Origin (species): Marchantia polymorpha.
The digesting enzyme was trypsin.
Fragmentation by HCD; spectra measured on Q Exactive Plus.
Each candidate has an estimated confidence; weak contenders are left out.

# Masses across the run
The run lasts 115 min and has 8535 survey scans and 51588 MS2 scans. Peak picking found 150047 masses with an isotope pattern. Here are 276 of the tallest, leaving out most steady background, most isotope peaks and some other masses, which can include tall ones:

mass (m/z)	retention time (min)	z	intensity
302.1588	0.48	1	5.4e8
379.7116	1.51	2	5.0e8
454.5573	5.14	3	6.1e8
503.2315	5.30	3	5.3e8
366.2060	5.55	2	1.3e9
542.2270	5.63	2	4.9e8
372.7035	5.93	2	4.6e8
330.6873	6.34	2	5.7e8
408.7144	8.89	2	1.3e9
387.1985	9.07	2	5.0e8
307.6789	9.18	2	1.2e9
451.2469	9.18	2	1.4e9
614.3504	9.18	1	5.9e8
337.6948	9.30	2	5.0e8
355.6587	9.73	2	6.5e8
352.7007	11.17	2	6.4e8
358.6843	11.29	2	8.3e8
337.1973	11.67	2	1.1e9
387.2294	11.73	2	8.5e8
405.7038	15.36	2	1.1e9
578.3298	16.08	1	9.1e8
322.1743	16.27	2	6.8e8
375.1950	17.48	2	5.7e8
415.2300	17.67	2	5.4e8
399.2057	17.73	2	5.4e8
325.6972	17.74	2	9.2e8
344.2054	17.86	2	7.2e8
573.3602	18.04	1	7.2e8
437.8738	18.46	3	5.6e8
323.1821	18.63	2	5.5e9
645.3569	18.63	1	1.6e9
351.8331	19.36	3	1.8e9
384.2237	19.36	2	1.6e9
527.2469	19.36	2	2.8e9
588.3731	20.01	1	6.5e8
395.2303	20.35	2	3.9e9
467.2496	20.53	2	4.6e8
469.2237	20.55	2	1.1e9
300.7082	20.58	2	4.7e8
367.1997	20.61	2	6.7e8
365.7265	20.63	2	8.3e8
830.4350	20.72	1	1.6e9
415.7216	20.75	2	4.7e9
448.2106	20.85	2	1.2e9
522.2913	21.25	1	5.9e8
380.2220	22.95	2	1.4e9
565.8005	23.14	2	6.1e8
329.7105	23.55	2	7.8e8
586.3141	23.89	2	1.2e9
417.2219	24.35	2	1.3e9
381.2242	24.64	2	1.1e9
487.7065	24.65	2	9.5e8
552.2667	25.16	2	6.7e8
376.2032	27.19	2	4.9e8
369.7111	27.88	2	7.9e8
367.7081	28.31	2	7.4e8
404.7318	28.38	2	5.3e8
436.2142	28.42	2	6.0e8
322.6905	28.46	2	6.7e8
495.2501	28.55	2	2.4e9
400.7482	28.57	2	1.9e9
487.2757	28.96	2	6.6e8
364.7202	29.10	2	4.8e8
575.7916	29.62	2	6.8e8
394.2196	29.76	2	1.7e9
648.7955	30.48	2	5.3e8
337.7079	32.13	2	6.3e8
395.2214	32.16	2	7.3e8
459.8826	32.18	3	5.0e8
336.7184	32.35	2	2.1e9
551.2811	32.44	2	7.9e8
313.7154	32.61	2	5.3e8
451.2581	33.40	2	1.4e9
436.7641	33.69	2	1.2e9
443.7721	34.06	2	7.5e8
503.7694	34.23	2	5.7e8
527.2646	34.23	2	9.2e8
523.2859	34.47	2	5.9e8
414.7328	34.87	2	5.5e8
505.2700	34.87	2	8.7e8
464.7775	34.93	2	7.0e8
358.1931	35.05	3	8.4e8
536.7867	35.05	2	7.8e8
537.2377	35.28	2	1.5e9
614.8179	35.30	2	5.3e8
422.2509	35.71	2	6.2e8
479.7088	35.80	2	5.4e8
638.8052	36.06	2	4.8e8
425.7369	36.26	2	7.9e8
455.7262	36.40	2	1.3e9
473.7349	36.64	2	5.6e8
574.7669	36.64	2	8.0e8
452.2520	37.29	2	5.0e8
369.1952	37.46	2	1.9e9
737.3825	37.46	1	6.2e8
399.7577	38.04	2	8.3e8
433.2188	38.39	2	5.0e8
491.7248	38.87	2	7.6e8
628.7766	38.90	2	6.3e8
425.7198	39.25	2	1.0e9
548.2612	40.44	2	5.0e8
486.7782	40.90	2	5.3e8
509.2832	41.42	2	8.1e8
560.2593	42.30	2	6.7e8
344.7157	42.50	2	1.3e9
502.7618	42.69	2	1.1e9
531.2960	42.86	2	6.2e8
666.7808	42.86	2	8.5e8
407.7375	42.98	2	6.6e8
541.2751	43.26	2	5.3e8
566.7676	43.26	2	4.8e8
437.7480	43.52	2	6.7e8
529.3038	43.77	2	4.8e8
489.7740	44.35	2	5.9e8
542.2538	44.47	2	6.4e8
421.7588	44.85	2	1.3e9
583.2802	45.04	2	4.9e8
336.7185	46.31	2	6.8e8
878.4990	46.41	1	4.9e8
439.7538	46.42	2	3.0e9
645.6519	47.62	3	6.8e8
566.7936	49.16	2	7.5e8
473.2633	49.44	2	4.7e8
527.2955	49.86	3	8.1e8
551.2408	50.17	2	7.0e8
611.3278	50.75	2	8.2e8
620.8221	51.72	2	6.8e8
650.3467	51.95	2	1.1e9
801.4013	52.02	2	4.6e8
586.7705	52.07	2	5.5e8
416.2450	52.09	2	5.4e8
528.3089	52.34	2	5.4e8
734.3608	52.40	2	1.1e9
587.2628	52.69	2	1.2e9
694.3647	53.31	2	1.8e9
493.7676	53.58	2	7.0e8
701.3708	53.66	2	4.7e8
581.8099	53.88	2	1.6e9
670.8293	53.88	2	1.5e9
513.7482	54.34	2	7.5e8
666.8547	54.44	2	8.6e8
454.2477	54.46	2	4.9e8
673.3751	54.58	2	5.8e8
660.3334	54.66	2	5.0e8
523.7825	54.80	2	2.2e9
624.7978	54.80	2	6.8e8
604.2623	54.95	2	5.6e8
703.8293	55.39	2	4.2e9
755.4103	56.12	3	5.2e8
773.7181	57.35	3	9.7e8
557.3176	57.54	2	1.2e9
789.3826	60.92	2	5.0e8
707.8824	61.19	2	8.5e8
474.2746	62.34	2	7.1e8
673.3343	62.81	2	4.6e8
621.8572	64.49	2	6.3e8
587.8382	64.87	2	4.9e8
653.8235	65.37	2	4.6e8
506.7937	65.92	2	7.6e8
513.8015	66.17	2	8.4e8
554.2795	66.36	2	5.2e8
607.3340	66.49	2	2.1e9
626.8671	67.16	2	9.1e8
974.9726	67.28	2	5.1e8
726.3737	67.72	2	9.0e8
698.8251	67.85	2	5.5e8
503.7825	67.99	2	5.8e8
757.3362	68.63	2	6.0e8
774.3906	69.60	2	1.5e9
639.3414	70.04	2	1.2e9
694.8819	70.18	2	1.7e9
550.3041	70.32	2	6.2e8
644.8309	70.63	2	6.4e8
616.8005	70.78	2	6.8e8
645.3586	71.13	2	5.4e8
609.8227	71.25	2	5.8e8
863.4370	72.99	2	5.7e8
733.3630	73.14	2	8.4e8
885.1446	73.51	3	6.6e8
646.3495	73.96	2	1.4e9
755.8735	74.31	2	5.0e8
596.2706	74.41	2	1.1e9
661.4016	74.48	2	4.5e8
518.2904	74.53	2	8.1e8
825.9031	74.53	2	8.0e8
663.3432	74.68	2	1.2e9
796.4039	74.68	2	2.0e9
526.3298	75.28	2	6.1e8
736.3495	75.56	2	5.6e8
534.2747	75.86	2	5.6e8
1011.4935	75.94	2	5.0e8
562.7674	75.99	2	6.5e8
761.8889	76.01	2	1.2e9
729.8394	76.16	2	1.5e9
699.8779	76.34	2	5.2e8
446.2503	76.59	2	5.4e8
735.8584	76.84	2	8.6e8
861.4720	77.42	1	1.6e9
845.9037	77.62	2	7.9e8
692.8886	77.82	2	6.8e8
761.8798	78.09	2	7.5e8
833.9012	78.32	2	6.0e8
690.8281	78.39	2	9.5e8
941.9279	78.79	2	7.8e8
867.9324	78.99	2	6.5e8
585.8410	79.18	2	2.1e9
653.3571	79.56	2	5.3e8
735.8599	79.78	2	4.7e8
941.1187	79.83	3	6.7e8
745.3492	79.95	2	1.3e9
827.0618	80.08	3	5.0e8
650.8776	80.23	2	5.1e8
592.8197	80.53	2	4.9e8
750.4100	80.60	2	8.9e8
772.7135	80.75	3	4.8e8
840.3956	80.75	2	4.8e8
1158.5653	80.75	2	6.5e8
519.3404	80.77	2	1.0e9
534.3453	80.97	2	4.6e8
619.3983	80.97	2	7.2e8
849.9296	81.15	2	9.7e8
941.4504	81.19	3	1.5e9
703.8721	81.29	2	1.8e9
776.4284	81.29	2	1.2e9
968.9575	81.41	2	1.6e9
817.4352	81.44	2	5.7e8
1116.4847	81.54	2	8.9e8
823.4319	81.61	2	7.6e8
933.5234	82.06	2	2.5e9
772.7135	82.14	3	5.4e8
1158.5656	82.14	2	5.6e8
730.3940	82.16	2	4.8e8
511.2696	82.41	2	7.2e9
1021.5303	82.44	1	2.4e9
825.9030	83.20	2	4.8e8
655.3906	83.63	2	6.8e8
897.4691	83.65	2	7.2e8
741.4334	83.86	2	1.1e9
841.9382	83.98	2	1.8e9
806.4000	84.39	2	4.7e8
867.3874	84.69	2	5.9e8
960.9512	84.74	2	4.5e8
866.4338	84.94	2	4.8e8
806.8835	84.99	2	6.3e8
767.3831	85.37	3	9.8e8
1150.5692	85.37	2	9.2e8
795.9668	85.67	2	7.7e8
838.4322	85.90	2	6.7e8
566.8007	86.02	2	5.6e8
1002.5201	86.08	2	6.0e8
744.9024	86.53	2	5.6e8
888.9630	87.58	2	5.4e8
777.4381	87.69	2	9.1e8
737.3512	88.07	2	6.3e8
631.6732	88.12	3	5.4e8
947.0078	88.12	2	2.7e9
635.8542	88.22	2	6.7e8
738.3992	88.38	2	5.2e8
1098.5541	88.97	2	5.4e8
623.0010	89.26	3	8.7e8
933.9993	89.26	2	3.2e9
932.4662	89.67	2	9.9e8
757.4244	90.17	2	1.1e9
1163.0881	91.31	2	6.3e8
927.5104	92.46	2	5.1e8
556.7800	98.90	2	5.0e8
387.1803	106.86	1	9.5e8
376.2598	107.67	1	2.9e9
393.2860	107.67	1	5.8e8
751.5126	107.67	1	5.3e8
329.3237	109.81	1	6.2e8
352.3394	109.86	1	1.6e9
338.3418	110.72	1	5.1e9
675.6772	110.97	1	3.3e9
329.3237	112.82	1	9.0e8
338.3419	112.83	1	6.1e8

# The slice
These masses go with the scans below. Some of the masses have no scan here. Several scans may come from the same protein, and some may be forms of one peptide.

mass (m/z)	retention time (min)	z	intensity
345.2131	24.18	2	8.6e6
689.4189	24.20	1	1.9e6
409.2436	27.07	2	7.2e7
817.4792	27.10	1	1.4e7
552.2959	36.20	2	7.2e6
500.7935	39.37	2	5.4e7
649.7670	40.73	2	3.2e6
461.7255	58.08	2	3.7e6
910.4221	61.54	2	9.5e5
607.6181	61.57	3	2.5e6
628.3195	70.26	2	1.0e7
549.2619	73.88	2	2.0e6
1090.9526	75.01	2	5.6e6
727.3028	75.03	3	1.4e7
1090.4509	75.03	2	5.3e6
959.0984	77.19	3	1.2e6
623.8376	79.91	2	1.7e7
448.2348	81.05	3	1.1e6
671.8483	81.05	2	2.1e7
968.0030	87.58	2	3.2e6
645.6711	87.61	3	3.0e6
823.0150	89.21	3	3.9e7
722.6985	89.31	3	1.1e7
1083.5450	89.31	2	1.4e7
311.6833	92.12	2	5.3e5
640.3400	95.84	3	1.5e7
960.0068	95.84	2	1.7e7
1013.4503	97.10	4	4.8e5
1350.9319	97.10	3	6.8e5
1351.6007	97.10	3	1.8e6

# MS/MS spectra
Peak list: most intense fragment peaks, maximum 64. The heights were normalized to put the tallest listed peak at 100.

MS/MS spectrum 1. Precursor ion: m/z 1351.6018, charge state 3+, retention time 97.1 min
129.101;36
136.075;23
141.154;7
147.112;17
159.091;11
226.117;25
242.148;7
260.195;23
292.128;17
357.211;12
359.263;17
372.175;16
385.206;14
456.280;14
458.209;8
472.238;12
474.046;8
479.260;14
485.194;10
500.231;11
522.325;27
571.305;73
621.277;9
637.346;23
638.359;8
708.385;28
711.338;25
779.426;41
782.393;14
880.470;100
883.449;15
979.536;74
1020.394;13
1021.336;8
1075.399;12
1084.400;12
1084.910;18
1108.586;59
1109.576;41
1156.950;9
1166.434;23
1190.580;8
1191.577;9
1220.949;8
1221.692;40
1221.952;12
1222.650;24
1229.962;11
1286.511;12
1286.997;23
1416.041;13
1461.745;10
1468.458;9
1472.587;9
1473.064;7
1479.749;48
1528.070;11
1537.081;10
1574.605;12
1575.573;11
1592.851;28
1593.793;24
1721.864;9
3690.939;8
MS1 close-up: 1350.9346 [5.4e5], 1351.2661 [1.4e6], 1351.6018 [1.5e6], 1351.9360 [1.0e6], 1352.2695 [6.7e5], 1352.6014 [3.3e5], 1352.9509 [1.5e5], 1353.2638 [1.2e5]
Putative peptide: VKEVDPNTGDC(cam)DDEGYEDEYQLEELEVTAADYVLK isolated at M+2 - 90%; alternatively VKEVDPNTGDC(cam)DDEGYEDEYQ(deam)LEELEVTAADYVLK isolated at M+1 - 5%
Protein: Coatomer subunit gamma (AXG93_2839s1150, A0A176VDS9)
Assigned peaks, assuming the first: {"y1-H2O": 129.10, "Y immonium": 136.08, "y1": 147.11, "internal-QL": 242.15, "y2": 260.20, "internal-YQ": 292.13, "b3": 357.21, "y3": 359.26, "internal-LEE": 372.18, "b4": 456.28, "internal-KEVD": 472.24, "internal-PNTGD": 485.19, "internal-QLEE": 500.23, "y4": 522.33, "b5": 571.31, "y5": 637.35, "y6": 708.39, "y7": 779.43, "b7": 782.39, "y8": 880.47, "b8": 883.45, "y9": 979.54, "b19-H2O²⁺": 1075.40, "b19²⁺": 1084.40, "b19²⁺ 13C": 1084.91, "y10": 1108.59, "b20-H2O²⁺": 1156.95, "b21-H2O²⁺": 1220.95, "b21²⁺": 1229.96, "b22²⁺": 1286.51, "y13-H2O": 1461.75, "y13": 1479.75, "b14": 1574.61, "y14": 1592.85}

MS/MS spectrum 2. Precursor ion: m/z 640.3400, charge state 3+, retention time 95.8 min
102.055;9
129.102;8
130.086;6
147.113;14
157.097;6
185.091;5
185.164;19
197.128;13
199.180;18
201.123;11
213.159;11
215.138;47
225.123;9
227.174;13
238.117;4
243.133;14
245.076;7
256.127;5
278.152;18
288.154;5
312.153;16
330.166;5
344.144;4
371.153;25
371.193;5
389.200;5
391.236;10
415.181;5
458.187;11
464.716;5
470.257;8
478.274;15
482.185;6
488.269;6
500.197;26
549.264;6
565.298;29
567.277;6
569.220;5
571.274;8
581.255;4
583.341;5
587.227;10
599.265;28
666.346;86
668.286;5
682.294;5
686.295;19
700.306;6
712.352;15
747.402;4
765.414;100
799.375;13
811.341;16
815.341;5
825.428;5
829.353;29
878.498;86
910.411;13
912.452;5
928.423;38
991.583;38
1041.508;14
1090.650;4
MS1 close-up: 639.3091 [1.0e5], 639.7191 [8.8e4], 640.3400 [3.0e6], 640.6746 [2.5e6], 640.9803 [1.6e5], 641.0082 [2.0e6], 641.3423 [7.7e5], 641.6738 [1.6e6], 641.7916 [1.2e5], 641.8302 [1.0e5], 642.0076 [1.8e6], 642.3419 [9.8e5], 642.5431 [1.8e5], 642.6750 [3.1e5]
Putative peptide: EISPSADEVIIVTSSLMK - 99%
Protein: Coatomer subunit gamma (AXG93_2839s1150, A0A176VDS9)
Assigned peaks: {"a1": 102.06, "y1-H2O": 129.10, "y1-NH3": 130.09, "y1": 147.11, "internal-SP-CO": 157.10, "internal-SP": 185.09, "internal-VI-CO": 185.16, "internal-II-CO": 199.18, "internal-IS": 201.12, "internal-VI": 213.16, "a2": 215.14, "b2-H2O": 225.12, "internal-II": 227.17, "internal-PSA-H2O": 238.12, "b2": 243.13, "internal-DE": 245.08, "internal-PSA": 256.13, "y2": 278.15, "internal-VTS": 288.15, "b3-H2O": 312.15, "b3": 330.17, "internal-DEV": 344.14, "internal-PSAD": 371.15, "internal-TSSL": 389.20, "y3": 391.24, "internal-ADEV": 415.18, "internal-PSADE": 500.20, "y5": 565.30, "b6-H2O": 567.28, "internal-PSADEV": 599.27, "y6": 666.35, "b7": 700.31, "y7-H2O": 747.40, "y7": 765.41, "b8-H2O": 811.34, "b8": 829.35, "y8": 878.50, "b9-H2O": 910.41, "b9": 928.42, "y9": 991.58, "b10": 1041.51, "y10": 1090.65}

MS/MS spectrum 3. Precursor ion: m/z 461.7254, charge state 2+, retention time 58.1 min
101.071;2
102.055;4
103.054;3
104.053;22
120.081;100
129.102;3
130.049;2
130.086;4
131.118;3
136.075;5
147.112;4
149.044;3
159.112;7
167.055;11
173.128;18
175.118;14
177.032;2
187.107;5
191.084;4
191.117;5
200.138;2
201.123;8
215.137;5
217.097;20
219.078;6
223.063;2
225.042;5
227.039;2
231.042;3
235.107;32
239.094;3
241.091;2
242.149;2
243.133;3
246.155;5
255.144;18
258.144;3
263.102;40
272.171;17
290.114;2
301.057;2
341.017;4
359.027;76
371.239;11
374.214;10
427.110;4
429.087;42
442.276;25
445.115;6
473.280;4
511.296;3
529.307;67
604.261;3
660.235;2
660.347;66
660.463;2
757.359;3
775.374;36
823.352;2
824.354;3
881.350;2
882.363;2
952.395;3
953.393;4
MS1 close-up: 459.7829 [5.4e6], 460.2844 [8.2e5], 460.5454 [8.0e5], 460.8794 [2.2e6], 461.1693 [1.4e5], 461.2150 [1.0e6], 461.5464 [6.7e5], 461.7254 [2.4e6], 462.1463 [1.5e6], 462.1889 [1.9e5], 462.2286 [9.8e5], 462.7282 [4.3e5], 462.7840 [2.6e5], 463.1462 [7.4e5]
Putative peptide: FDMSAVPR - 99%
Protein: Coatomer subunit gamma (AXG93_2839s1150, A0A176VDS9)
Assigned peaks: {"M immonium": 104.05, "F immonium": 120.08, "y1": 175.12, "internal-MS-CO": 191.08, "internal-MS": 219.08, "a2": 235.11, "y2-NH3": 255.14, "internal-SAV": 258.14, "b2": 263.10, "y2": 272.17, "internal-MSA": 290.11, "y3": 371.24, "y4": 442.28, "y5-H2O": 511.30, "y5": 529.31, "y6": 660.35, "y7-H2O": 757.36, "y7": 775.37}

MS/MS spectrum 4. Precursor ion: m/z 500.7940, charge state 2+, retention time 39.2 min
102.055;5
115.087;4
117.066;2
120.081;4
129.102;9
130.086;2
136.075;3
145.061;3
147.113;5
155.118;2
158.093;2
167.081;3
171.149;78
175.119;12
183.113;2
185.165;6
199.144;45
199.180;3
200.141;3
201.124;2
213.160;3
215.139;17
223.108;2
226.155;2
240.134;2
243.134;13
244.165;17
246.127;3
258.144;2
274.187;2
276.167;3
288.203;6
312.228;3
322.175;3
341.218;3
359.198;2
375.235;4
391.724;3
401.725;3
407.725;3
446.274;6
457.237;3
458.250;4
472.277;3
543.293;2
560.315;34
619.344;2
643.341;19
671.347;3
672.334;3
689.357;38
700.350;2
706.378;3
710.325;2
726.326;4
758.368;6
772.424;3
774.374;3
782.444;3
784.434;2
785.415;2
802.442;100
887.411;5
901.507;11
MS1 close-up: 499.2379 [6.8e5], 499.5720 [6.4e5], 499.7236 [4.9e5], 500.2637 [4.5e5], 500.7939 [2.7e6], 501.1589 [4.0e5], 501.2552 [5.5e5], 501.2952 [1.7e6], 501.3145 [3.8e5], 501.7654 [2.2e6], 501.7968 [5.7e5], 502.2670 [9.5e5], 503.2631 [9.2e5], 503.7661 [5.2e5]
Putative peptide: VVLENATVR - 99%
Protein: Coatomer subunit gamma (AXG93_2839s1150, A0A176VDS9)
Assigned peaks: {"E immonium": 102.06, "y1-NH3": 158.09, "a2": 171.15, "y1": 175.12, "internal-TV-H2O": 183.11, "internal-VL-CO": 185.17, "b2": 199.14, "internal-TV": 201.12, "internal-VL": 213.16, "internal-LE-CO": 215.14, "internal-LE": 243.13, "y2": 274.19, "b3": 312.23, "y3": 375.24, "y7²⁺": 401.73, "y4": 446.27, "y5-NH3": 543.29, "y5": 560.32, "y6-H2O": 671.35, "y6-NH3": 672.33, "y6": 689.36, "y7-H2O": 784.43, "y7-NH3": 785.42, "y7": 802.44, "y8": 901.51}

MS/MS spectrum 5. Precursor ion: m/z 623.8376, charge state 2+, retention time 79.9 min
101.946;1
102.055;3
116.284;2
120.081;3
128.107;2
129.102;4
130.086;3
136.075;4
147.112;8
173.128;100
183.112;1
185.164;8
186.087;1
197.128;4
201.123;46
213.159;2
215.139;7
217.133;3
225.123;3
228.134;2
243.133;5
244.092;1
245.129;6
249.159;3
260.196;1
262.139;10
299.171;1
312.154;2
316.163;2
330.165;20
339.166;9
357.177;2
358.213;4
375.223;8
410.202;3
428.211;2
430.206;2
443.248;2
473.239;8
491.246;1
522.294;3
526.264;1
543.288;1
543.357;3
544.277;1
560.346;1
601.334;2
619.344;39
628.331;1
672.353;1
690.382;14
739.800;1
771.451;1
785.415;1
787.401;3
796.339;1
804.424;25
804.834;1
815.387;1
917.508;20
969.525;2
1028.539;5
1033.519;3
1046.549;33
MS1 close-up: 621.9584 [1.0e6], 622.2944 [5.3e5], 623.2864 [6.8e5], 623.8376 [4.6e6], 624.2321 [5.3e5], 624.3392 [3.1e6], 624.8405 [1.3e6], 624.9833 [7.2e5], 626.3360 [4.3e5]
Putative peptide: SIELNAPFIDK - 99%
Protein: AB hydrolase-1 domain-containing protein (Mp_3g21540, A0AAF6B397)
Assigned peaks: {"E immonium": 102.06, "F immonium": 120.08, "y1-H2O": 129.10, "y1-NH3": 130.09, "y1": 147.11, "a2": 173.13, "b2-H2O": 183.11, "internal-NA": 186.09, "b2": 201.12, "internal-IE-CO": 215.14, "internal-PF-CO": 217.13, "internal-IE-H2O": 225.12, "internal-LN": 228.13, "internal-IE": 243.13, "internal-PF": 245.13, "y2": 262.14, "internal-LNA": 299.17, "b3-H2O": 312.15, "internal-APF": 316.16, "b3": 330.17, "internal-ELN-H2O": 339.17, "internal-ELN": 357.18, "internal-PFI": 358.21, "y3": 375.22, "internal-ELNA": 428.21, "internal-NAPF": 430.21, "b4": 443.25, "internal-PFID": 473.24, "y4": 522.29, "y5-H2O": 601.33, "y5": 619.34, "b6": 628.33, "y6": 690.38, "y7-NH3": 787.40, "y7": 804.42, "y8": 917.51, "y9-H2O": 1028.54, "y9": 1046.55}

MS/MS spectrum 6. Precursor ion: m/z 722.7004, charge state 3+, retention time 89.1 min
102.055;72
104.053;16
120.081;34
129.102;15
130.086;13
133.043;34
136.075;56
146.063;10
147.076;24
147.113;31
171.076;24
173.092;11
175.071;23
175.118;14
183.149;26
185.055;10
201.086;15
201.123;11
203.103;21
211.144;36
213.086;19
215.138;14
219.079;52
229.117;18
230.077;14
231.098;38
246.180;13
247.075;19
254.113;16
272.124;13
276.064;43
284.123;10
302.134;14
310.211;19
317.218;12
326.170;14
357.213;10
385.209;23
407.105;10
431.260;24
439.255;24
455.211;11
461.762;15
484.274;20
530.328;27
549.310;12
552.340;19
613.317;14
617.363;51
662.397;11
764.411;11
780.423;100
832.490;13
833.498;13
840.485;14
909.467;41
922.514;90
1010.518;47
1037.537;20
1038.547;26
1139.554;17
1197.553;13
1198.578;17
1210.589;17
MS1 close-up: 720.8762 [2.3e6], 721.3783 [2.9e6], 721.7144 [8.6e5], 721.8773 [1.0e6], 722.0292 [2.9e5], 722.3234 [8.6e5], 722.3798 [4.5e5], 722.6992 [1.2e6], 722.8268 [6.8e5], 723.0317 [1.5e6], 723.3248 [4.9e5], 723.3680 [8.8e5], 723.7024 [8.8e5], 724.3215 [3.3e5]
Putative peptide: SSPLVELTEAETEYSVNAVK - 99%
Protein: Coatomer subunit gamma (AXG93_2839s1150, A0A176VDS9)
Assigned peaks: {"E immonium": 102.06, "y1-H2O": 129.10, "y1-NH3": 130.09, "Y immonium": 136.08, "a2": 147.08, "y1": 147.11, "b2": 175.07, "y2": 246.18, "b3-H2O": 254.11, "b3": 272.12, "internal-TEA-H2O": 284.12, "internal-TEA": 302.13, "internal-PLV": 310.21, "y3": 317.22, "a4": 357.21, "b4": 385.21, "y4": 431.26, "internal-PLVE": 439.26, "b5": 484.27, "y5": 530.33, "internal-PLVEL": 552.34, "b6": 613.32, "y6": 617.36, "y7": 780.42, "y8": 909.47, "y9": 1010.52, "y10": 1139.55, "y11": 1210.59}

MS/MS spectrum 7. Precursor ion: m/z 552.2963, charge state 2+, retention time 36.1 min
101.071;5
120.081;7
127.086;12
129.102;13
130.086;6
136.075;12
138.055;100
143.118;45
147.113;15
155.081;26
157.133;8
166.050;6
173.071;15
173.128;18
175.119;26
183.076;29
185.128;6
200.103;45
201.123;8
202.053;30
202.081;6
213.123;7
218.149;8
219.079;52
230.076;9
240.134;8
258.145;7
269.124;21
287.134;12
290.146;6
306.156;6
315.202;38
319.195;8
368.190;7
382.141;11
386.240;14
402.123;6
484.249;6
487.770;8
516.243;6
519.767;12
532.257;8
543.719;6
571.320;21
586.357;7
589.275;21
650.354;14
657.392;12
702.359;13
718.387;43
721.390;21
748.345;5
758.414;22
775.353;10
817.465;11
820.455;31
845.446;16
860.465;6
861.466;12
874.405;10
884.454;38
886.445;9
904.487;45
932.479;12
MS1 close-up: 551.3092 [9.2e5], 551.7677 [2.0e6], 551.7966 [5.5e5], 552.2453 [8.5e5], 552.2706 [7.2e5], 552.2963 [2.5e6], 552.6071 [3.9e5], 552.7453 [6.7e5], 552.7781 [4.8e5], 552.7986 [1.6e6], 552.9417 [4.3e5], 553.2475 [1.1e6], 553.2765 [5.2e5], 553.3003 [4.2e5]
Putative peptide: AQSVFGQAPAK - 99%
Protein: RNA ligase/cyclic nucleotide phosphodiesterase family protein (AXG93_2255s1210, A0A176W7D6)
Assigned peaks: {"Q immonium": 101.07, "F immonium": 120.08, "y1-H2O": 129.10, "y1-NH3": 130.09, "y1": 147.11, "b2-NH3": 183.08, "b2": 200.10, "y2-NH3": 201.12, "y2": 218.15, "internal-APA": 240.13, "b3-H2O": 269.12, "b3": 287.13, "y3": 315.20, "b4-H2O": 368.19, "y4": 386.24, "b5-NH3": 516.24, "y6": 571.32, "y7": 718.39, "b9": 886.45, "y9": 904.49}

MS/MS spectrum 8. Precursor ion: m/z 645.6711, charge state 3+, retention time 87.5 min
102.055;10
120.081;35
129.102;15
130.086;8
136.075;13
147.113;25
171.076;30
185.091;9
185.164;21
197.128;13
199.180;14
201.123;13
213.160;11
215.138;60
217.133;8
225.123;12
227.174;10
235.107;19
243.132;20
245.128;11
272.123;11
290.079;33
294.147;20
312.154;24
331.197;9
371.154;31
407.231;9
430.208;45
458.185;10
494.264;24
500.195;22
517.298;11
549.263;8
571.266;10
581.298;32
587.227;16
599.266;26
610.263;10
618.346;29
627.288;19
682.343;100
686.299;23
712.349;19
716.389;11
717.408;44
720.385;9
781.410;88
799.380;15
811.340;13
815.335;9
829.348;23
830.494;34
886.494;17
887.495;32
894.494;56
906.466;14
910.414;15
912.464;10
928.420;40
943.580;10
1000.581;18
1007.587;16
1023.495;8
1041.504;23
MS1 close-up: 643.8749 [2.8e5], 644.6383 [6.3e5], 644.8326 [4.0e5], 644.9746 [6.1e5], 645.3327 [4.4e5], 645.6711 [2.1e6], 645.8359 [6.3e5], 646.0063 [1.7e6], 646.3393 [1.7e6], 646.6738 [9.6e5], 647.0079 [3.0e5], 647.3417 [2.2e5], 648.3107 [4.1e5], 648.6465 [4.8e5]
Against scan 2, this peptide measures about 15.99 Da heavier. Shared peaks include scan 2's b2, b8, b9, b10 and y1. Moved by the same mass: scan 2's y2 to 294.15, y3 to 407.23, y5 to 581.30, y6 to 682.34, y7 to 781.41.
Putative peptide: EISPSADEVIIVTSSLM(ox)K - 99%
Protein: Coatomer subunit gamma (AXG93_2839s1150, A0A176VDS9)
Assigned peaks: {"a1": 102.06, "y1-H2O": 129.10, "y1-NH3": 130.09, "y1": 147.11, "internal-SP": 185.09, "internal-VI-CO": 185.16, "internal-II-CO": 199.18, "internal-IS": 201.12, "internal-VI": 213.16, "a2": 215.14, "b2-H2O": 225.12, "internal-II": 227.17, "b2": 243.13, "internal-SPS": 272.12, "y2": 294.15, "b3-H2O": 312.15, "internal-PSAD": 371.15, "y3": 407.23, "y4": 494.26, "internal-PSADE": 500.20, "y5-CH4SO": 517.30, "y5": 581.30, "internal-PSADEV": 599.27, "y11²⁺": 618.35, "y6": 682.34, "y7-CH4SO": 717.41, "y7": 781.41, "b8-H2O": 811.34, "b8": 829.35, "y8-CH4SO": 830.49, "y8": 894.49, "b9-H2O": 910.41, "b9": 928.42, "y9-CH4SO": 943.58, "y9": 1007.59, "b10-H2O": 1023.50, "b10": 1041.50}

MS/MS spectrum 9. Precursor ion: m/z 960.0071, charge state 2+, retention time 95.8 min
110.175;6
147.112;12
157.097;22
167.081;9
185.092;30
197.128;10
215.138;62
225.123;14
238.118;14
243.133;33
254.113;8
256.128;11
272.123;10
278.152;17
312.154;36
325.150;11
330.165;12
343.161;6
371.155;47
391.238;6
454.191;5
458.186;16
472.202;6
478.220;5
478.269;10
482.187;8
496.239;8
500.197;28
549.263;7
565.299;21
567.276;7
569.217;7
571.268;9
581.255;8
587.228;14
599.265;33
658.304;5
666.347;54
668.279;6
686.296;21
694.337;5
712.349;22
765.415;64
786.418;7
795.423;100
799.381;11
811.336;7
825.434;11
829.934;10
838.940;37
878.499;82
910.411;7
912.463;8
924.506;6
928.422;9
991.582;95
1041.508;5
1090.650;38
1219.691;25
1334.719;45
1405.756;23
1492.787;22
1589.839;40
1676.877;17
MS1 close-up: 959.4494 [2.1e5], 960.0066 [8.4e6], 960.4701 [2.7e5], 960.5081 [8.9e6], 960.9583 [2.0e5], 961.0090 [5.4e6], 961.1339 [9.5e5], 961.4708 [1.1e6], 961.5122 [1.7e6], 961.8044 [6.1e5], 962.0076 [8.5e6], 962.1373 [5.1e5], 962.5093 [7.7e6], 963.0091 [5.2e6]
Same neutral mass as scan 2, in a different charge state and at about the same time. The peaks in common include that scan's y2, y3, y5, y6, y7, y8, y9 and y10.
Putative peptide: EISPSADEVIIVTSSLMK - 99%
Protein: Coatomer subunit gamma (AXG93_2839s1150, A0A176VDS9)
Assigned peaks: {"y1": 147.11, "internal-SP-CO": 157.10, "internal-SP-H2O": 167.08, "internal-SP": 185.09, "a2": 215.14, "b2-H2O": 225.12, "internal-PSA-H2O": 238.12, "b2": 243.13, "internal-SPS-H2O": 254.11, "internal-PSA": 256.13, "internal-SPS": 272.12, "y2": 278.15, "b3-H2O": 312.15, "b3": 330.17, "internal-SPSA": 343.16, "internal-PSAD": 371.16, "y3": 391.24, "y4": 478.27, "b5-H2O": 496.24, "internal-PSADE": 500.20, "y5": 565.30, "b6-H2O": 567.28, "internal-PSADEV": 599.27, "y6": 666.35, "y7": 765.42, "y15-H2O²⁺": 786.42, "y15²⁺": 795.42, "b8-H2O": 811.34, "y16-H2O²⁺": 829.93, "y16²⁺": 838.94, "y8": 878.50, "b9-H2O": 910.41, "b9": 928.42, "y9": 991.58, "b10": 1041.51, "y10": 1090.65, "y11": 1219.69, "y12": 1334.72, "y13": 1405.76, "y14": 1492.79, "y15": 1589.84, "y16": 1676.88}

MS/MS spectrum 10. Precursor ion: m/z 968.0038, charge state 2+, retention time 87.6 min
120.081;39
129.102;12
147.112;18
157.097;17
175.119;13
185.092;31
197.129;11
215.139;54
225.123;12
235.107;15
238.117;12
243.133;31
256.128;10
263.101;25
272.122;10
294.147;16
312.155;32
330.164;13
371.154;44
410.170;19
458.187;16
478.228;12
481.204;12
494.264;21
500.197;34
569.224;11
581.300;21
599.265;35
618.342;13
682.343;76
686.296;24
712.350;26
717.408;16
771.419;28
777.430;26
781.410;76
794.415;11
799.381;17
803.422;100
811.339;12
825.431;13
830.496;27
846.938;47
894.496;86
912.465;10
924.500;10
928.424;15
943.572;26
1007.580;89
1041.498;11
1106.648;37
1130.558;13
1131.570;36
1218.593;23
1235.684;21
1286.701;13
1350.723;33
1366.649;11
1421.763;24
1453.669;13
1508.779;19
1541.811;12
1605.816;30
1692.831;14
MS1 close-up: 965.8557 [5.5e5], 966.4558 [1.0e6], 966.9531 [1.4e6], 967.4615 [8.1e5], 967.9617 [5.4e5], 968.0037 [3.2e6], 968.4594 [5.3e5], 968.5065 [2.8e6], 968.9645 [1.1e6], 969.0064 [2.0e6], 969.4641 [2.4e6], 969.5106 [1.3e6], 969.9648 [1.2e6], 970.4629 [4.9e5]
The same neutral mass as scan 8, in a different charge state and at about the same time. The peaks in common include that scan's y2, y4, y5, y6, y7, y8, y9 and y11²⁺.
Putative peptide: EISPSADEVIIVTSSLM(ox)K - 99%
Protein: Coatomer subunit gamma (AXG93_2839s1150, A0A176VDS9)
Assigned peaks: {"y1-H2O": 129.10, "y1": 147.11, "internal-SP-CO": 157.10, "internal-SP": 185.09, "a2": 215.14, "b2-H2O": 225.12, "internal-PSA-H2O": 238.12, "b2": 243.13, "internal-PSA": 256.13, "internal-SPS": 272.12, "y2": 294.15, "b3-H2O": 312.16, "b3": 330.16, "internal-PSAD": 371.15, "y4": 494.26, "internal-PSADE": 500.20, "y5": 581.30, "internal-PSADEV": 599.27, "y11²⁺": 618.34, "y6": 682.34, "y7-CH4SO": 717.41, "y15-CH4SO²⁺": 771.42, "y7": 781.41, "y15-H2O²⁺": 794.42, "y15²⁺": 803.42, "b8-H2O": 811.34, "y8-CH4SO": 830.50, "y16²⁺": 846.94, "y8": 894.50, "b9": 928.42, "y9": 1007.58, "b10": 1041.50, "y10": 1106.65, "y11": 1235.68, "y12": 1350.72, "y13": 1421.76, "y14": 1508.78, "y15": 1605.82}

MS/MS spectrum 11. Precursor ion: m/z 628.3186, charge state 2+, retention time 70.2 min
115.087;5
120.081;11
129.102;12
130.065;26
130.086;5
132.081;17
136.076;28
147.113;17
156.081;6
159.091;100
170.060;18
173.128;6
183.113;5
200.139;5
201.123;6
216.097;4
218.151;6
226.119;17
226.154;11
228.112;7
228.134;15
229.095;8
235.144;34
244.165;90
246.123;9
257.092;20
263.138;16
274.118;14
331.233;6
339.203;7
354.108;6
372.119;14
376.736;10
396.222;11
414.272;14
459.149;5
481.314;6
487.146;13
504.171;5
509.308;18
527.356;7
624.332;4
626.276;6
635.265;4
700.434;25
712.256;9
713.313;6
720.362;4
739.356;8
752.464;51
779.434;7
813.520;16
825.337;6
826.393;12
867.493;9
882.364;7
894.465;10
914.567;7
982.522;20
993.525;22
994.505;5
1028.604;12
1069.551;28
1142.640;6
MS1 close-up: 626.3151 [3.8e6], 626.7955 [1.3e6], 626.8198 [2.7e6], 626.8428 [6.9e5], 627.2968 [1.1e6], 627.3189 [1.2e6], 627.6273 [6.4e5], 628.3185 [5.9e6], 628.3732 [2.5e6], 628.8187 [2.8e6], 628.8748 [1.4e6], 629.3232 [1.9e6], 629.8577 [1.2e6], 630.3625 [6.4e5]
Putative peptide: WSDDPQLGIPK - 99%
Protein: AB hydrolase-1 domain-containing protein (Mp_3g21540, A0AAF6B397)
Assigned peaks: {"y1-H2O": 129.10, "y1-NH3": 130.09, "y1": 147.11, "W immonium": 159.09, "internal-PQ": 226.12, "y2-H2O": 226.15, "y2": 244.17, "a2": 246.12, "b2": 274.12, "internal-PQL": 339.20, "y7²⁺": 376.74, "internal-PQLG": 396.22, "y4": 414.27, "b4": 504.17, "internal-PQLGI": 509.31, "y5": 527.36, "b6-NH3": 712.26, "y7": 752.46, "b7-NH3": 825.34, "y8": 867.49, "b8-NH3": 882.36, "y9": 982.52, "y10": 1069.55}
Likely co-fragmented peptide: INNTLGQALLAK, charge 2, m/z 628.37; its peaks: y2 218.15, b2 228.13, y3 331.23, y7 700.43, y8 813.52, y9 914.57, y10 1028.60

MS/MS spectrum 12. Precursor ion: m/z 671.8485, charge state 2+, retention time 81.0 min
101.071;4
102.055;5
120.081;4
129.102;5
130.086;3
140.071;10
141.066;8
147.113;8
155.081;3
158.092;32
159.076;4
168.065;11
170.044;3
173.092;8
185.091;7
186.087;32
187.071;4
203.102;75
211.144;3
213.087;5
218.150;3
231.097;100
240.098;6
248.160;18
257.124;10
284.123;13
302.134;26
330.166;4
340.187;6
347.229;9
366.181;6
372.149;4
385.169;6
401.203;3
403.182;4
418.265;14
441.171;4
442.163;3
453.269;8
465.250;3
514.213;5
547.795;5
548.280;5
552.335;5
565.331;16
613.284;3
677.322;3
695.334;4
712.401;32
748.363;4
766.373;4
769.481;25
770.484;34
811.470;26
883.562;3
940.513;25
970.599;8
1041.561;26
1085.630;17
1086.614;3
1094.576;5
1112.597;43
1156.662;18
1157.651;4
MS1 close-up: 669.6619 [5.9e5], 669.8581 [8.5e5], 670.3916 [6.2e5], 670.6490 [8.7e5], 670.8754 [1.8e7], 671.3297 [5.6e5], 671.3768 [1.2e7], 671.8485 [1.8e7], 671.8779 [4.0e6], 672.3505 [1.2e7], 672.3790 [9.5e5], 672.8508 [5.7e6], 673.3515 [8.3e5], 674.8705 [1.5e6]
Putative peptide: TEATEVFFAVTK - 99%
Protein: Coatomer subunit gamma (AXG93_2839s1150, A0A176VDS9)
Assigned peaks: {"E immonium": 102.06, "F immonium": 120.08, "y1-H2O": 129.10, "y1-NH3": 130.09, "y1": 147.11, "internal-AT-H2O": 155.08, "internal-AT": 173.09, "a2": 203.10, "b2-H2O": 213.09, "b2": 231.10, "y2": 248.16, "b3-H2O": 284.12, "b3": 302.13, "internal-TEV": 330.17, "y3": 347.23, "internal-FFA": 366.18, "b4-H2O": 385.17, "internal-ATEV": 401.20, "b4": 403.18, "y4": 418.27, "internal-VFFA": 465.25, "b5-H2O": 514.21, "y10-H2O²⁺": 547.80, "y5": 565.33, "b6-H2O": 613.28, "y6": 712.40, "y7": 811.47, "y8": 940.51, "y9": 1041.56, "y10-H2O": 1094.58, "y10": 1112.60}

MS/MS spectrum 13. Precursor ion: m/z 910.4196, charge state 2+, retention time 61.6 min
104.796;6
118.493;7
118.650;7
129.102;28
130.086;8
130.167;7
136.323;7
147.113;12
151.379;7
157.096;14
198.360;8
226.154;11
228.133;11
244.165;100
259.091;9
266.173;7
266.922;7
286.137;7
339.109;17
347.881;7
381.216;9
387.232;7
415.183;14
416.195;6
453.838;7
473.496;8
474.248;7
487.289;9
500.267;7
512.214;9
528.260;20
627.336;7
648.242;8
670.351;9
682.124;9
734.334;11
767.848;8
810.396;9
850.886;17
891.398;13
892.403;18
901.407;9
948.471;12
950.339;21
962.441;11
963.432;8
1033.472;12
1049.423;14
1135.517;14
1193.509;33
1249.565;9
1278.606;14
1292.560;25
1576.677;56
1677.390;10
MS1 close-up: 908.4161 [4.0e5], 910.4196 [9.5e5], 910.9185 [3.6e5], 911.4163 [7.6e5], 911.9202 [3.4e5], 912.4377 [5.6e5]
Putative peptide: GVEELVC(cam)AASSDDKDPK - 99%
Protein: FBD domain-containing protein (AXG93_4491s1210, A0A176WRV8)
Assigned peaks: {"a2": 129.10, "y1-NH3": 130.09, "y1": 147.11, "b2": 157.10, "y2-H2O": 226.15, "y2": 244.17, "internal-EE": 259.09, "b3": 286.14, "b4": 415.18, "y4": 487.29, "a5": 500.27, "b5": 528.26, "b6": 627.34, "y14²⁺": 767.85, "y8": 891.40, "precursor-H2O²⁺": 901.41, "y9": 962.44, "y10": 1033.47, "y11": 1193.51, "y12": 1292.56, "b15": 1576.68}

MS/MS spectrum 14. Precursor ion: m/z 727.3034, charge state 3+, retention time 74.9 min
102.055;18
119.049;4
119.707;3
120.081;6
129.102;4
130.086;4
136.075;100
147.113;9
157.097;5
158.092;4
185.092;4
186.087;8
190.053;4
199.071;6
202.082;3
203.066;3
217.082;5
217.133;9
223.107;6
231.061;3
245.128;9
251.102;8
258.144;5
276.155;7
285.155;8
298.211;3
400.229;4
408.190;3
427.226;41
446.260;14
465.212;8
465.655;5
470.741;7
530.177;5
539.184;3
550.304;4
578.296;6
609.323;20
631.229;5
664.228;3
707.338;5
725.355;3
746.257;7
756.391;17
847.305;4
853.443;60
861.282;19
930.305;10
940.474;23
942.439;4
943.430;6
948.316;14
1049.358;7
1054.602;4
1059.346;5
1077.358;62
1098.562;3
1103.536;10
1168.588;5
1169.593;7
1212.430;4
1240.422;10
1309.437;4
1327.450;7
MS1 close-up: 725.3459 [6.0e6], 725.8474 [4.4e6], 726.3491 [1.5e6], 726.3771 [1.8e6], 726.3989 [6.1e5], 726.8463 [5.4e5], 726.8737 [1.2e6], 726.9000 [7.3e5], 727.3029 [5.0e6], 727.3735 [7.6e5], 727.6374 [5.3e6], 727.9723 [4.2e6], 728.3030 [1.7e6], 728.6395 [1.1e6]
Putative peptide: DDDREDDSEYSPFYGIEK - 99%
Protein: Coatomer subunit gamma (AXG93_2839s1150, A0A176VDS9)
Assigned peaks: {"E immonium": 102.06, "F immonium": 120.08, "y1-H2O": 129.10, "y1-NH3": 130.09, "Y immonium": 136.08, "y1": 147.11, "internal-SP-CO": 157.10, "internal-SP": 185.09, "internal-SE-H2O": 199.07, "a2": 203.07, "internal-SE": 217.08, "internal-PF-CO": 217.13, "internal-YS-CO": 223.11, "b2": 231.06, "internal-PF": 245.13, "internal-YS": 251.10, "y2-H2O": 258.14, "y2": 276.16, "internal-PFY": 408.19, "y7²⁺": 427.23, "y4": 446.26, "internal-PFYG": 465.21, "b8-H2O²⁺": 465.66, "y8²⁺": 470.74, "b9-H2O²⁺": 530.18, "b9²⁺": 539.18, "internal-PFYGI": 578.30, "y5": 609.32, "b5": 631.23, "b11²⁺": 664.23, "internal-PFYGIE": 707.34, "b6": 746.26, "y6": 756.39, "y7": 853.44, "b7": 861.28, "b8-H2O": 930.31, "y8": 940.47, "b8": 948.32, "a9": 1049.36, "b9-H2O": 1059.35, "b9": 1077.36, "y9": 1103.54, "a10": 1212.43, "b10": 1240.42, "b11-H2O": 1309.44, "b11": 1327.45}

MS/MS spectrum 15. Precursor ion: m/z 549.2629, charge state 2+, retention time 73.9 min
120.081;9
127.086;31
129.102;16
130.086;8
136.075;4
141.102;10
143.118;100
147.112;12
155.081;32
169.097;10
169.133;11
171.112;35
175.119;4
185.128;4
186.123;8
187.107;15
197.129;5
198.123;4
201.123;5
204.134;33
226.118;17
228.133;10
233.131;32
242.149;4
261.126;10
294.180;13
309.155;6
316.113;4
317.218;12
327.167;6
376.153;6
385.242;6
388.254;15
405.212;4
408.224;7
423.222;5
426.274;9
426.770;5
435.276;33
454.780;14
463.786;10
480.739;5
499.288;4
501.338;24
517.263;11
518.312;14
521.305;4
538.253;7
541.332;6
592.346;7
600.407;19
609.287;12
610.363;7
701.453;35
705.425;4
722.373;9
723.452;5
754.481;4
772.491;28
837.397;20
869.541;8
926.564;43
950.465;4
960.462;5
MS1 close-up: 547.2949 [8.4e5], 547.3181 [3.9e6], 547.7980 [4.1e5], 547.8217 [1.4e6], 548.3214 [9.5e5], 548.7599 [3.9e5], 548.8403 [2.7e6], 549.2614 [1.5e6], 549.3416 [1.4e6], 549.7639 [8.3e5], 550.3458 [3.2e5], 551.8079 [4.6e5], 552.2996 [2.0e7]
Putative peptide: M(ox)LDIADEFK - 99%
Protein: Coatomer subunit gamma (AXG93_2839s1150, A0A176VDS9)
Assigned peaks: {"F immonium": 120.08, "y1-H2O": 129.10, "y1-NH3": 130.09, "y1": 147.11, "b2-CH4SO": 197.13, "a2": 233.13, "b2": 261.13, "y2": 294.18, "b3": 376.15, "y3-H2O": 405.21, "y3": 423.22, "precursor-CH4SO²⁺": 517.26, "y4": 538.25, "y5": 609.29, "y6": 722.37, "y7": 837.40}

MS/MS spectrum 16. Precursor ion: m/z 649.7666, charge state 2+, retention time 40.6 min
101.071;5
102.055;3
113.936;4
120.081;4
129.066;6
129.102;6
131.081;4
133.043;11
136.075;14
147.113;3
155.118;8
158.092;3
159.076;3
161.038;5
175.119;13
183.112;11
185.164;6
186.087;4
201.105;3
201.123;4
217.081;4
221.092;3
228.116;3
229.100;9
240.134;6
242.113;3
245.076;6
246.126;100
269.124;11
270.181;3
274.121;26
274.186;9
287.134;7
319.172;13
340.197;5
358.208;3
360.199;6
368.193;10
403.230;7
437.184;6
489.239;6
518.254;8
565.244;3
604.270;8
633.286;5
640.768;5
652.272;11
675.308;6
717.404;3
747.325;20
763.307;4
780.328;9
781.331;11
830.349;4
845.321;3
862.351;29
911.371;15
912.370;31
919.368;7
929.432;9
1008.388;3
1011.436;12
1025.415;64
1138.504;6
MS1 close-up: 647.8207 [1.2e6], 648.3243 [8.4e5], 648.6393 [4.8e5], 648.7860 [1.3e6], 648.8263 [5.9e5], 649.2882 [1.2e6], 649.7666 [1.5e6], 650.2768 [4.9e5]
Putative peptide: C(cam)LYDNDDEVR - 99%
Protein: Coatomer subunit gamma (AXG93_2839s1150, A0A176VDS9)
Assigned peaks: {"E immonium": 102.06, "a1": 133.04, "Y immonium": 136.08, "y1-NH3": 158.09, "y1": 175.12, "internal-DE-CO": 217.08, "internal-DE": 245.08, "a2": 246.13, "b2": 274.12, "y2": 274.19, "y3": 403.23, "b3": 437.18, "y4": 518.25, "y5": 633.29, "precursor-H2O²⁺": 640.77, "y6": 747.33, "y7-NH3": 845.32, "y7": 862.35, "y8-NH3": 1008.39, "y8": 1025.42, "y9": 1138.50}

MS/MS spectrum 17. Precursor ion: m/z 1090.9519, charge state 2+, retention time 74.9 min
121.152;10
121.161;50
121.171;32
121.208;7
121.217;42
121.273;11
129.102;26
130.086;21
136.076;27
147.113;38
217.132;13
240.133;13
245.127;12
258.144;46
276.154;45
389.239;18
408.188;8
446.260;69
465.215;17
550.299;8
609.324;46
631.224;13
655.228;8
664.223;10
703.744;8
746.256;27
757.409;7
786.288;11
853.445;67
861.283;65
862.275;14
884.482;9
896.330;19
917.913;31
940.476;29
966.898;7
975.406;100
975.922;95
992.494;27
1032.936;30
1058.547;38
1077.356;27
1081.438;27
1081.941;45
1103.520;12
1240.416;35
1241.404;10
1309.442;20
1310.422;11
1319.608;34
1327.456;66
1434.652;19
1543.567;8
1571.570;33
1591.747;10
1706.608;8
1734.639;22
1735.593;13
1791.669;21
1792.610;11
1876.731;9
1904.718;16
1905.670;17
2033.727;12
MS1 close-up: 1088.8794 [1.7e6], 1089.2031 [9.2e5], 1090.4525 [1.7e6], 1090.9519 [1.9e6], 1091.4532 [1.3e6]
Putative peptide: DDDREDDSEYSPFYGIEK isolated at M+1 - 99%
Protein: Coatomer subunit gamma (AXG93_2839s1150, A0A176VDS9)
Assigned peaks: {"y1-H2O": 129.10, "y1-NH3": 130.09, "Y immonium": 136.08, "y1": 147.11, "internal-PF-CO": 217.13, "internal-PF": 245.13, "y2-H2O": 258.14, "y2": 276.15, "y3": 389.24, "internal-PFY": 408.19, "y4": 446.26, "internal-PFYG": 465.22, "y5": 609.32, "b5": 631.22, "b11-H2O²⁺": 655.23, "b11²⁺": 664.22, "b12-H2O²⁺": 703.74, "b6": 746.26, "b13²⁺": 786.29, "y7": 853.45, "b7": 861.28, "b15²⁺": 896.33, "y15²⁺": 917.91, "y8": 940.48, "y16-NH3²⁺": 966.90, "y16²⁺": 975.41, "y17²⁺": 1032.94, "b9": 1077.36, "precursor-H2O²⁺": 1081.44, "precursor-NH3²⁺": 1081.94, "y9": 1103.52, "b10": 1240.42, "b11-H2O": 1309.44, "b11-NH3": 1310.42, "y11": 1319.61, "b11": 1327.46, "y12": 1434.65, "a13": 1543.57, "b13": 1571.57, "b14": 1734.64, "b15": 1791.67, "b16": 1904.72}

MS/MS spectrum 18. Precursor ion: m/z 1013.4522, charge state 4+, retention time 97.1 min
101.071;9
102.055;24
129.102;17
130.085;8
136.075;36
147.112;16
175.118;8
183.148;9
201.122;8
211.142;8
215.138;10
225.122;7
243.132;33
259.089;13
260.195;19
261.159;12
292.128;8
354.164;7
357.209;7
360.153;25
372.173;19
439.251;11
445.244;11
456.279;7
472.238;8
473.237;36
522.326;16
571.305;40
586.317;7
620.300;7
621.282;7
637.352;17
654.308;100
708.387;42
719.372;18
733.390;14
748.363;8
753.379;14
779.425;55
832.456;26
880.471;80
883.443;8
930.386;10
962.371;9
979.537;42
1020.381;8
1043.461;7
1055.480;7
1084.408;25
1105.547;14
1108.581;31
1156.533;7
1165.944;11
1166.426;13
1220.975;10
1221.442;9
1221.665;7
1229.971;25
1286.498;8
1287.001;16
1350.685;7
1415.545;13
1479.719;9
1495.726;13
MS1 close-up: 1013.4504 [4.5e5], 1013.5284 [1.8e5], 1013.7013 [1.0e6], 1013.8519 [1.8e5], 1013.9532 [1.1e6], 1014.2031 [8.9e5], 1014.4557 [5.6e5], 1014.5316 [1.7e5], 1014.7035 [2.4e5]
Putative peptide: VKEVDPNTGDC(cam)DDEGYEDEYQLEELEVTAADYVLK - 99%
Protein: Coatomer subunit gamma (AXG93_2839s1150, A0A176VDS9)
Assigned peaks: {"Q immonium": 101.07, "E immonium": 102.06, "y1-H2O": 129.10, "y1-NH3": 130.09, "Y immonium": 136.08, "y1": 147.11, "internal-VT": 201.12, "b2-NH3": 211.14, "internal-LE-CO": 215.14, "internal-LE-H2O": 225.12, "internal-LE": 243.13, "internal-EE": 259.09, "y2": 260.20, "internal-YQ": 292.13, "internal-LEE-H2O": 354.16, "b3": 357.21, "internal-LEE": 372.17, "b4-NH3": 439.25, "b4": 456.28, "internal-KEVD": 472.24, "y4": 522.33, "b5": 571.31, "y5": 637.35, "y6": 708.39, "y7": 779.43, "y8": 880.47, "b8": 883.44, "b17²⁺": 962.37, "y9": 979.54, "b19²⁺": 1084.41, "y10": 1108.58, "b20²⁺": 1165.94, "b21-H2O²⁺": 1220.98, "y11": 1221.67, "b21²⁺": 1229.97, "b22²⁺": 1286.50, "b22²⁺ 13C": 1287.00, "b24²⁺": 1415.55}

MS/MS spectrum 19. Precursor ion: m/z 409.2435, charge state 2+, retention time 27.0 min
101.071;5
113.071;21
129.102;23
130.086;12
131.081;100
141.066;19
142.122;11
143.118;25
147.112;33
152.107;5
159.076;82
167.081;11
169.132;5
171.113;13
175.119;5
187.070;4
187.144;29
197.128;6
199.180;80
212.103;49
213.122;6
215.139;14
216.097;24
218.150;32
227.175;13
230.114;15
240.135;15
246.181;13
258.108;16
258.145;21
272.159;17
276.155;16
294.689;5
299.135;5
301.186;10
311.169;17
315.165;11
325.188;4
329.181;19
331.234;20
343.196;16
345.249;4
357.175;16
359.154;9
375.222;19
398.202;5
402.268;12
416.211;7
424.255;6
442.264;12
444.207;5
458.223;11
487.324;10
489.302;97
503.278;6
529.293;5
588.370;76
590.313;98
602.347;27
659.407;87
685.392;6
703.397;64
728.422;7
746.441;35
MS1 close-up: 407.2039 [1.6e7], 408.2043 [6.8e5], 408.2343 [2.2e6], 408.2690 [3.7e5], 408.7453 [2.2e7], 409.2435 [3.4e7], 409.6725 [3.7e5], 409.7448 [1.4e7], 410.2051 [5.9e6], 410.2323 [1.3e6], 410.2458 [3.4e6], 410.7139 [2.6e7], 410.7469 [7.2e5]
Putative peptide: ASAVSALAK - 99%
Protein: Coatomer subunit gamma (AXG93_2839s1150, A0A176VDS9)
Assigned peaks: {"y1-H2O": 129.10, "y1-NH3": 130.09, "a2": 131.08, "b2-H2O": 141.07, "internal-AV-CO": 143.12, "y1": 147.11, "b2": 159.08, "internal-AV": 171.11, "b3-H2O": 212.10, "y2": 218.15, "b3": 230.11, "internal-SAV-H2O": 240.14, "internal-SAV": 258.15, "internal-SAL": 272.16, "y6²⁺": 294.69, "a4": 301.19, "b4-H2O": 311.17, "b4": 329.18, "y3": 331.23, "internal-SALA": 343.20, "b5-H2O": 398.20, "y4": 402.27, "b5": 416.21, "y5": 489.30, "y6": 588.37, "y7": 659.41, "y8-H2O": 728.42, "y8": 746.44}

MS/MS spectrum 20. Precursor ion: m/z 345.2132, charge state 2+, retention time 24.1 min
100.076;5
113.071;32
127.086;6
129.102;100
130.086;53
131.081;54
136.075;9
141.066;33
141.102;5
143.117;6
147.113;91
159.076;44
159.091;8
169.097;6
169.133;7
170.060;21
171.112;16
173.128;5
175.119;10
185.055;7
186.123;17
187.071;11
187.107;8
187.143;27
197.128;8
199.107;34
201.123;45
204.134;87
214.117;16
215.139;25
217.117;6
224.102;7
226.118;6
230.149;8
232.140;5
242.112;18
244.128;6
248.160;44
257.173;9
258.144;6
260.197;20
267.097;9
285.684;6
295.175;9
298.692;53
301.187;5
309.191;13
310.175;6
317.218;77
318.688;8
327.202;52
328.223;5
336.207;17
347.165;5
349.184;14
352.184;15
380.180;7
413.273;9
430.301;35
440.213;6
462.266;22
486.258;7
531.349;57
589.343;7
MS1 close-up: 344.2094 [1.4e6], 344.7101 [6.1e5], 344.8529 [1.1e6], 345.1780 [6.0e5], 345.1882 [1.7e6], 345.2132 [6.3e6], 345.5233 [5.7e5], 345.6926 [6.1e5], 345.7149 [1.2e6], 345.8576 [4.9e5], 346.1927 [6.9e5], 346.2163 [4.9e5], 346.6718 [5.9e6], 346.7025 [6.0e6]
Putative peptide: GTTLLGK - 90%
Protein: Dirigent protein (AXG93_4530s1100, A0A176VUC7)
Assigned peaks: {"y1-H2O": 129.10, "y1-NH3": 130.09, "a2": 131.08, "b2-H2O": 141.07, "internal-LG-CO": 143.12, "y1": 147.11, "b2": 159.08, "internal-LG": 171.11, "y2-H2O": 186.12, "y2-NH3": 187.11, "internal-TL-CO": 187.14, "internal-TL-H2O": 197.13, "y2": 204.13, "internal-TL": 215.14, "b3-H2O": 242.11, "y5-H2O²⁺": 257.17, "y3": 317.22, "internal-TLL": 328.22, "precursor-H2O²⁺": 336.21, "y4-NH3": 413.27, "y4": 430.30, "y5": 531.35}

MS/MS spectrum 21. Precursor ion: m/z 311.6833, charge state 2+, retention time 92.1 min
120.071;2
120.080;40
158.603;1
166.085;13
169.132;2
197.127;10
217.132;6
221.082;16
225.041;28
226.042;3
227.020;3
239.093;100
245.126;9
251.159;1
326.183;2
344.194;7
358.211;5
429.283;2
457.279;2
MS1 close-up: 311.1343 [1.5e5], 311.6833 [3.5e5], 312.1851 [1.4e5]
Putative peptide: none found

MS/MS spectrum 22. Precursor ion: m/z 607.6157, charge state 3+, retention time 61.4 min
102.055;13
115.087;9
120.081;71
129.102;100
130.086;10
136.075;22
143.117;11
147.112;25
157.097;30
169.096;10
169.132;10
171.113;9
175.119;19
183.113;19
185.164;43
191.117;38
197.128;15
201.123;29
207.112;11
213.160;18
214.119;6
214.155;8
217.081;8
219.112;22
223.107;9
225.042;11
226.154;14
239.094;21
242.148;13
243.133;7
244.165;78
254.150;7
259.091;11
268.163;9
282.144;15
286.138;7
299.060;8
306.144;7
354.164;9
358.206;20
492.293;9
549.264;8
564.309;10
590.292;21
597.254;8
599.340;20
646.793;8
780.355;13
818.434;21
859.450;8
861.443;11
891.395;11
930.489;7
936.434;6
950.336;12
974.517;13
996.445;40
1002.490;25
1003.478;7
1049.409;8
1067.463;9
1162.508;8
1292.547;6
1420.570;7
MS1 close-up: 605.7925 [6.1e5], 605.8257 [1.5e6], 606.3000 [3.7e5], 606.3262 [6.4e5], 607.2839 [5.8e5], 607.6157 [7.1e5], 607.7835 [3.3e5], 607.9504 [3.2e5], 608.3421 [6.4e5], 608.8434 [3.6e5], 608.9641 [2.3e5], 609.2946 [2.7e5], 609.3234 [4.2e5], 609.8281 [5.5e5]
Putative peptide: GVEELVC(cam)AASSDDKDPK isolated at M+1 - 85%
Protein: FBD domain-containing protein (AXG93_4491s1210, A0A176WRV8)
Assigned peaks: {"E immonium": 102.06, "a2": 129.10, "y1-NH3": 130.09, "y1": 147.11, "b2": 157.10, "y2-H2O": 226.15, "y2": 244.17, "b3": 286.14, "y11²⁺": 597.25, "y12²⁺": 646.79, "y8": 891.40}

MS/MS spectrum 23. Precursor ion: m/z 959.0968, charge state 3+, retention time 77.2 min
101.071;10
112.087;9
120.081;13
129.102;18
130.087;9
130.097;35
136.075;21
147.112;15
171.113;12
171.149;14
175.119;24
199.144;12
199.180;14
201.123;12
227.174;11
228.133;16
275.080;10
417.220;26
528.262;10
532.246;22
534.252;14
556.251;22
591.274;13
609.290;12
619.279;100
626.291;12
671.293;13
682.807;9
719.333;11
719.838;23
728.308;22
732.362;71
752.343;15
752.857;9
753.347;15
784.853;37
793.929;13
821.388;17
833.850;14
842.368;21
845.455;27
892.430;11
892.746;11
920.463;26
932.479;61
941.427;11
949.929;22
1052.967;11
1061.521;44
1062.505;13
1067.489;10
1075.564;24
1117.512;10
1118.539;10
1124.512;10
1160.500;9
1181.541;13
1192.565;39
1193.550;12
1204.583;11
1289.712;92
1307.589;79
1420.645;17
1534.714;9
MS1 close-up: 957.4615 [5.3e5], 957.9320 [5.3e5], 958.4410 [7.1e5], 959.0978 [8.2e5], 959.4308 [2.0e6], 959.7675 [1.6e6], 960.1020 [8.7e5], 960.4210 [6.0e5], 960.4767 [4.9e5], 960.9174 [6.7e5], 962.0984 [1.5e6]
Putative peptide: VAM(ox)THPPAVM(ox)NC(cam)NIDMESLISDQNR - 99%
Protein: Coatomer subunit gamma (AXG93_2839s1150, A0A176VDS9)
Assigned peaks: {"Q immonium": 101.07, "R-NH3 immonium": 112.09, "b2": 171.11, "y1": 175.12, "internal-LI-CO": 199.18, "internal-SL": 201.12, "internal-LI": 227.17, "internal-NI": 228.13, "internal-NC(cam)": 275.08, "y3": 417.22, "a5": 528.26, "y4": 532.25, "b10²⁺": 534.25, "b5": 556.25, "b11²⁺": 591.27, "y5": 619.28, "internal-PPAVM(ox)N": 626.29, "b12²⁺": 671.29, "b13²⁺": 728.31, "y6": 732.36, "b14²⁺": 784.85, "b8": 821.39, "b15-NH3²⁺": 833.85, "b15²⁺": 842.37, "y7": 845.46, "b9": 920.46, "y8": 932.48, "y9": 1061.52, "b10": 1067.49, "b11": 1181.54, "y10": 1192.57, "y11": 1307.59, "y13": 1534.71}

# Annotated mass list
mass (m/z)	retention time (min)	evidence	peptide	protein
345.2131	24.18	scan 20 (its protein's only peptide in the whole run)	GTTLLGK	Dirigent protein (A0A176VUC7) (rests on one peptide)
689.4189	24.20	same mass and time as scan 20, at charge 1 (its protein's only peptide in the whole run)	GTTLLGK	Dirigent protein (A0A176VUC7) (rests on one peptide)
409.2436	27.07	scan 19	ASAVSALAK	Coatomer subunit gamma (A0A176VDS9)
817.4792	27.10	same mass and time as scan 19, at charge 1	ASAVSALAK	Coatomer subunit gamma (A0A176VDS9)
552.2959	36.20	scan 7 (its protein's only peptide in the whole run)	AQSVFGQAPAK	RNA ligase/cyclic nucleotide phosphodiesterase family protein (A0A176W7D6) (rests on one peptide)
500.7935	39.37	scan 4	VVLENATVR	Coatomer subunit gamma (A0A176VDS9)
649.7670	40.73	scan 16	C(cam)LYDNDDEVR	Coatomer subunit gamma (A0A176VDS9)
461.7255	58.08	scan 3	FDMSAVPR	Coatomer subunit gamma (A0A176VDS9)
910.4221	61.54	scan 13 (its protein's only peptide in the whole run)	GVEELVC(cam)AASSDDKDPK	FBD domain-containing protein (A0A176WRV8) (rests on one peptide)
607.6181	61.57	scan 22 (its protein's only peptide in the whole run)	GVEELVC(cam)AASSDDKDPK isolated at M+1	FBD domain-containing protein (A0A176WRV8) (rests on one peptide)
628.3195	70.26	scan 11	WSDDPQLGIPK	AB hydrolase-1 domain-containing protein (A0AAF6B397)
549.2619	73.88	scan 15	M(ox)LDIADEFK	Coatomer subunit gamma (A0A176VDS9)
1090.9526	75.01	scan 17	DDDREDDSEYSPFYGIEK isolated at M+1	Coatomer subunit gamma (A0A176VDS9)
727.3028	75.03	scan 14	DDDREDDSEYSPFYGIEK	Coatomer subunit gamma (A0A176VDS9)
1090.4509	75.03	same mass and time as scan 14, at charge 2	DDDREDDSEYSPFYGIEK	Coatomer subunit gamma (A0A176VDS9)
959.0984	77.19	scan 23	VAM(ox)THPPAVM(ox)NC(cam)NIDMESLISDQNR	Coatomer subunit gamma (A0A176VDS9)
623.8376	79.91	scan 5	SIELNAPFIDK	AB hydrolase-1 domain-containing protein (A0AAF6B397)
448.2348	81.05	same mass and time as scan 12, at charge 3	TEATEVFFAVTK	Coatomer subunit gamma (A0A176VDS9)
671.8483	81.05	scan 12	TEATEVFFAVTK	Coatomer subunit gamma (A0A176VDS9)
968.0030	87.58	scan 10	EISPSADEVIIVTSSLM(ox)K	Coatomer subunit gamma (A0A176VDS9)
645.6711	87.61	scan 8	EISPSADEVIIVTSSLM(ox)K	Coatomer subunit gamma (A0A176VDS9)
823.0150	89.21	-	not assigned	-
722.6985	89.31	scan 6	SSPLVELTEAETEYSVNAVK	Coatomer subunit gamma (A0A176VDS9)
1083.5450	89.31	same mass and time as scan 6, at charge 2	SSPLVELTEAETEYSVNAVK	Coatomer subunit gamma (A0A176VDS9)
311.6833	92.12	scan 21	not assigned	-
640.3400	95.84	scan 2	EISPSADEVIIVTSSLMK	Coatomer subunit gamma (A0A176VDS9)
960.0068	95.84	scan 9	EISPSADEVIIVTSSLMK	Coatomer subunit gamma (A0A176VDS9)
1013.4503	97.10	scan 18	VKEVDPNTGDC(cam)DDEGYEDEYQLEELEVTAADYVLK	Coatomer subunit gamma (A0A176VDS9)
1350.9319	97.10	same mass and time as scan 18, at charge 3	VKEVDPNTGDC(cam)DDEGYEDEYQLEELEVTAADYVLK	Coatomer subunit gamma (A0A176VDS9)
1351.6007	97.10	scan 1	VKEVDPNTGDC(cam)DDEGYEDEYQLEELEVTAADYVLK isolated at M+2	Coatomer subunit gamma (A0A176VDS9)

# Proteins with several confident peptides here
- Scans 1, 2, 3, 4, 6, 8, 9, 10, 12, 14, 15, 16, 17, 18, 19 and 23: 11 peptides of Coatomer subunit gamma (AXG93_2839s1150, A0A176VDS9). These scans cover residues 11-28, 68-79, 98-115, 321-345, 375-383, 487-504, 523-532, 580-587, 646-665 and 745-779 of its 891 residues.
- Scans 5 and 11: 2 peptides of AB hydrolase-1 domain-containing protein (Mp_3g21540, A0AAF6B397). These scans cover residues 186-196 and 239-249 of its 326 residues.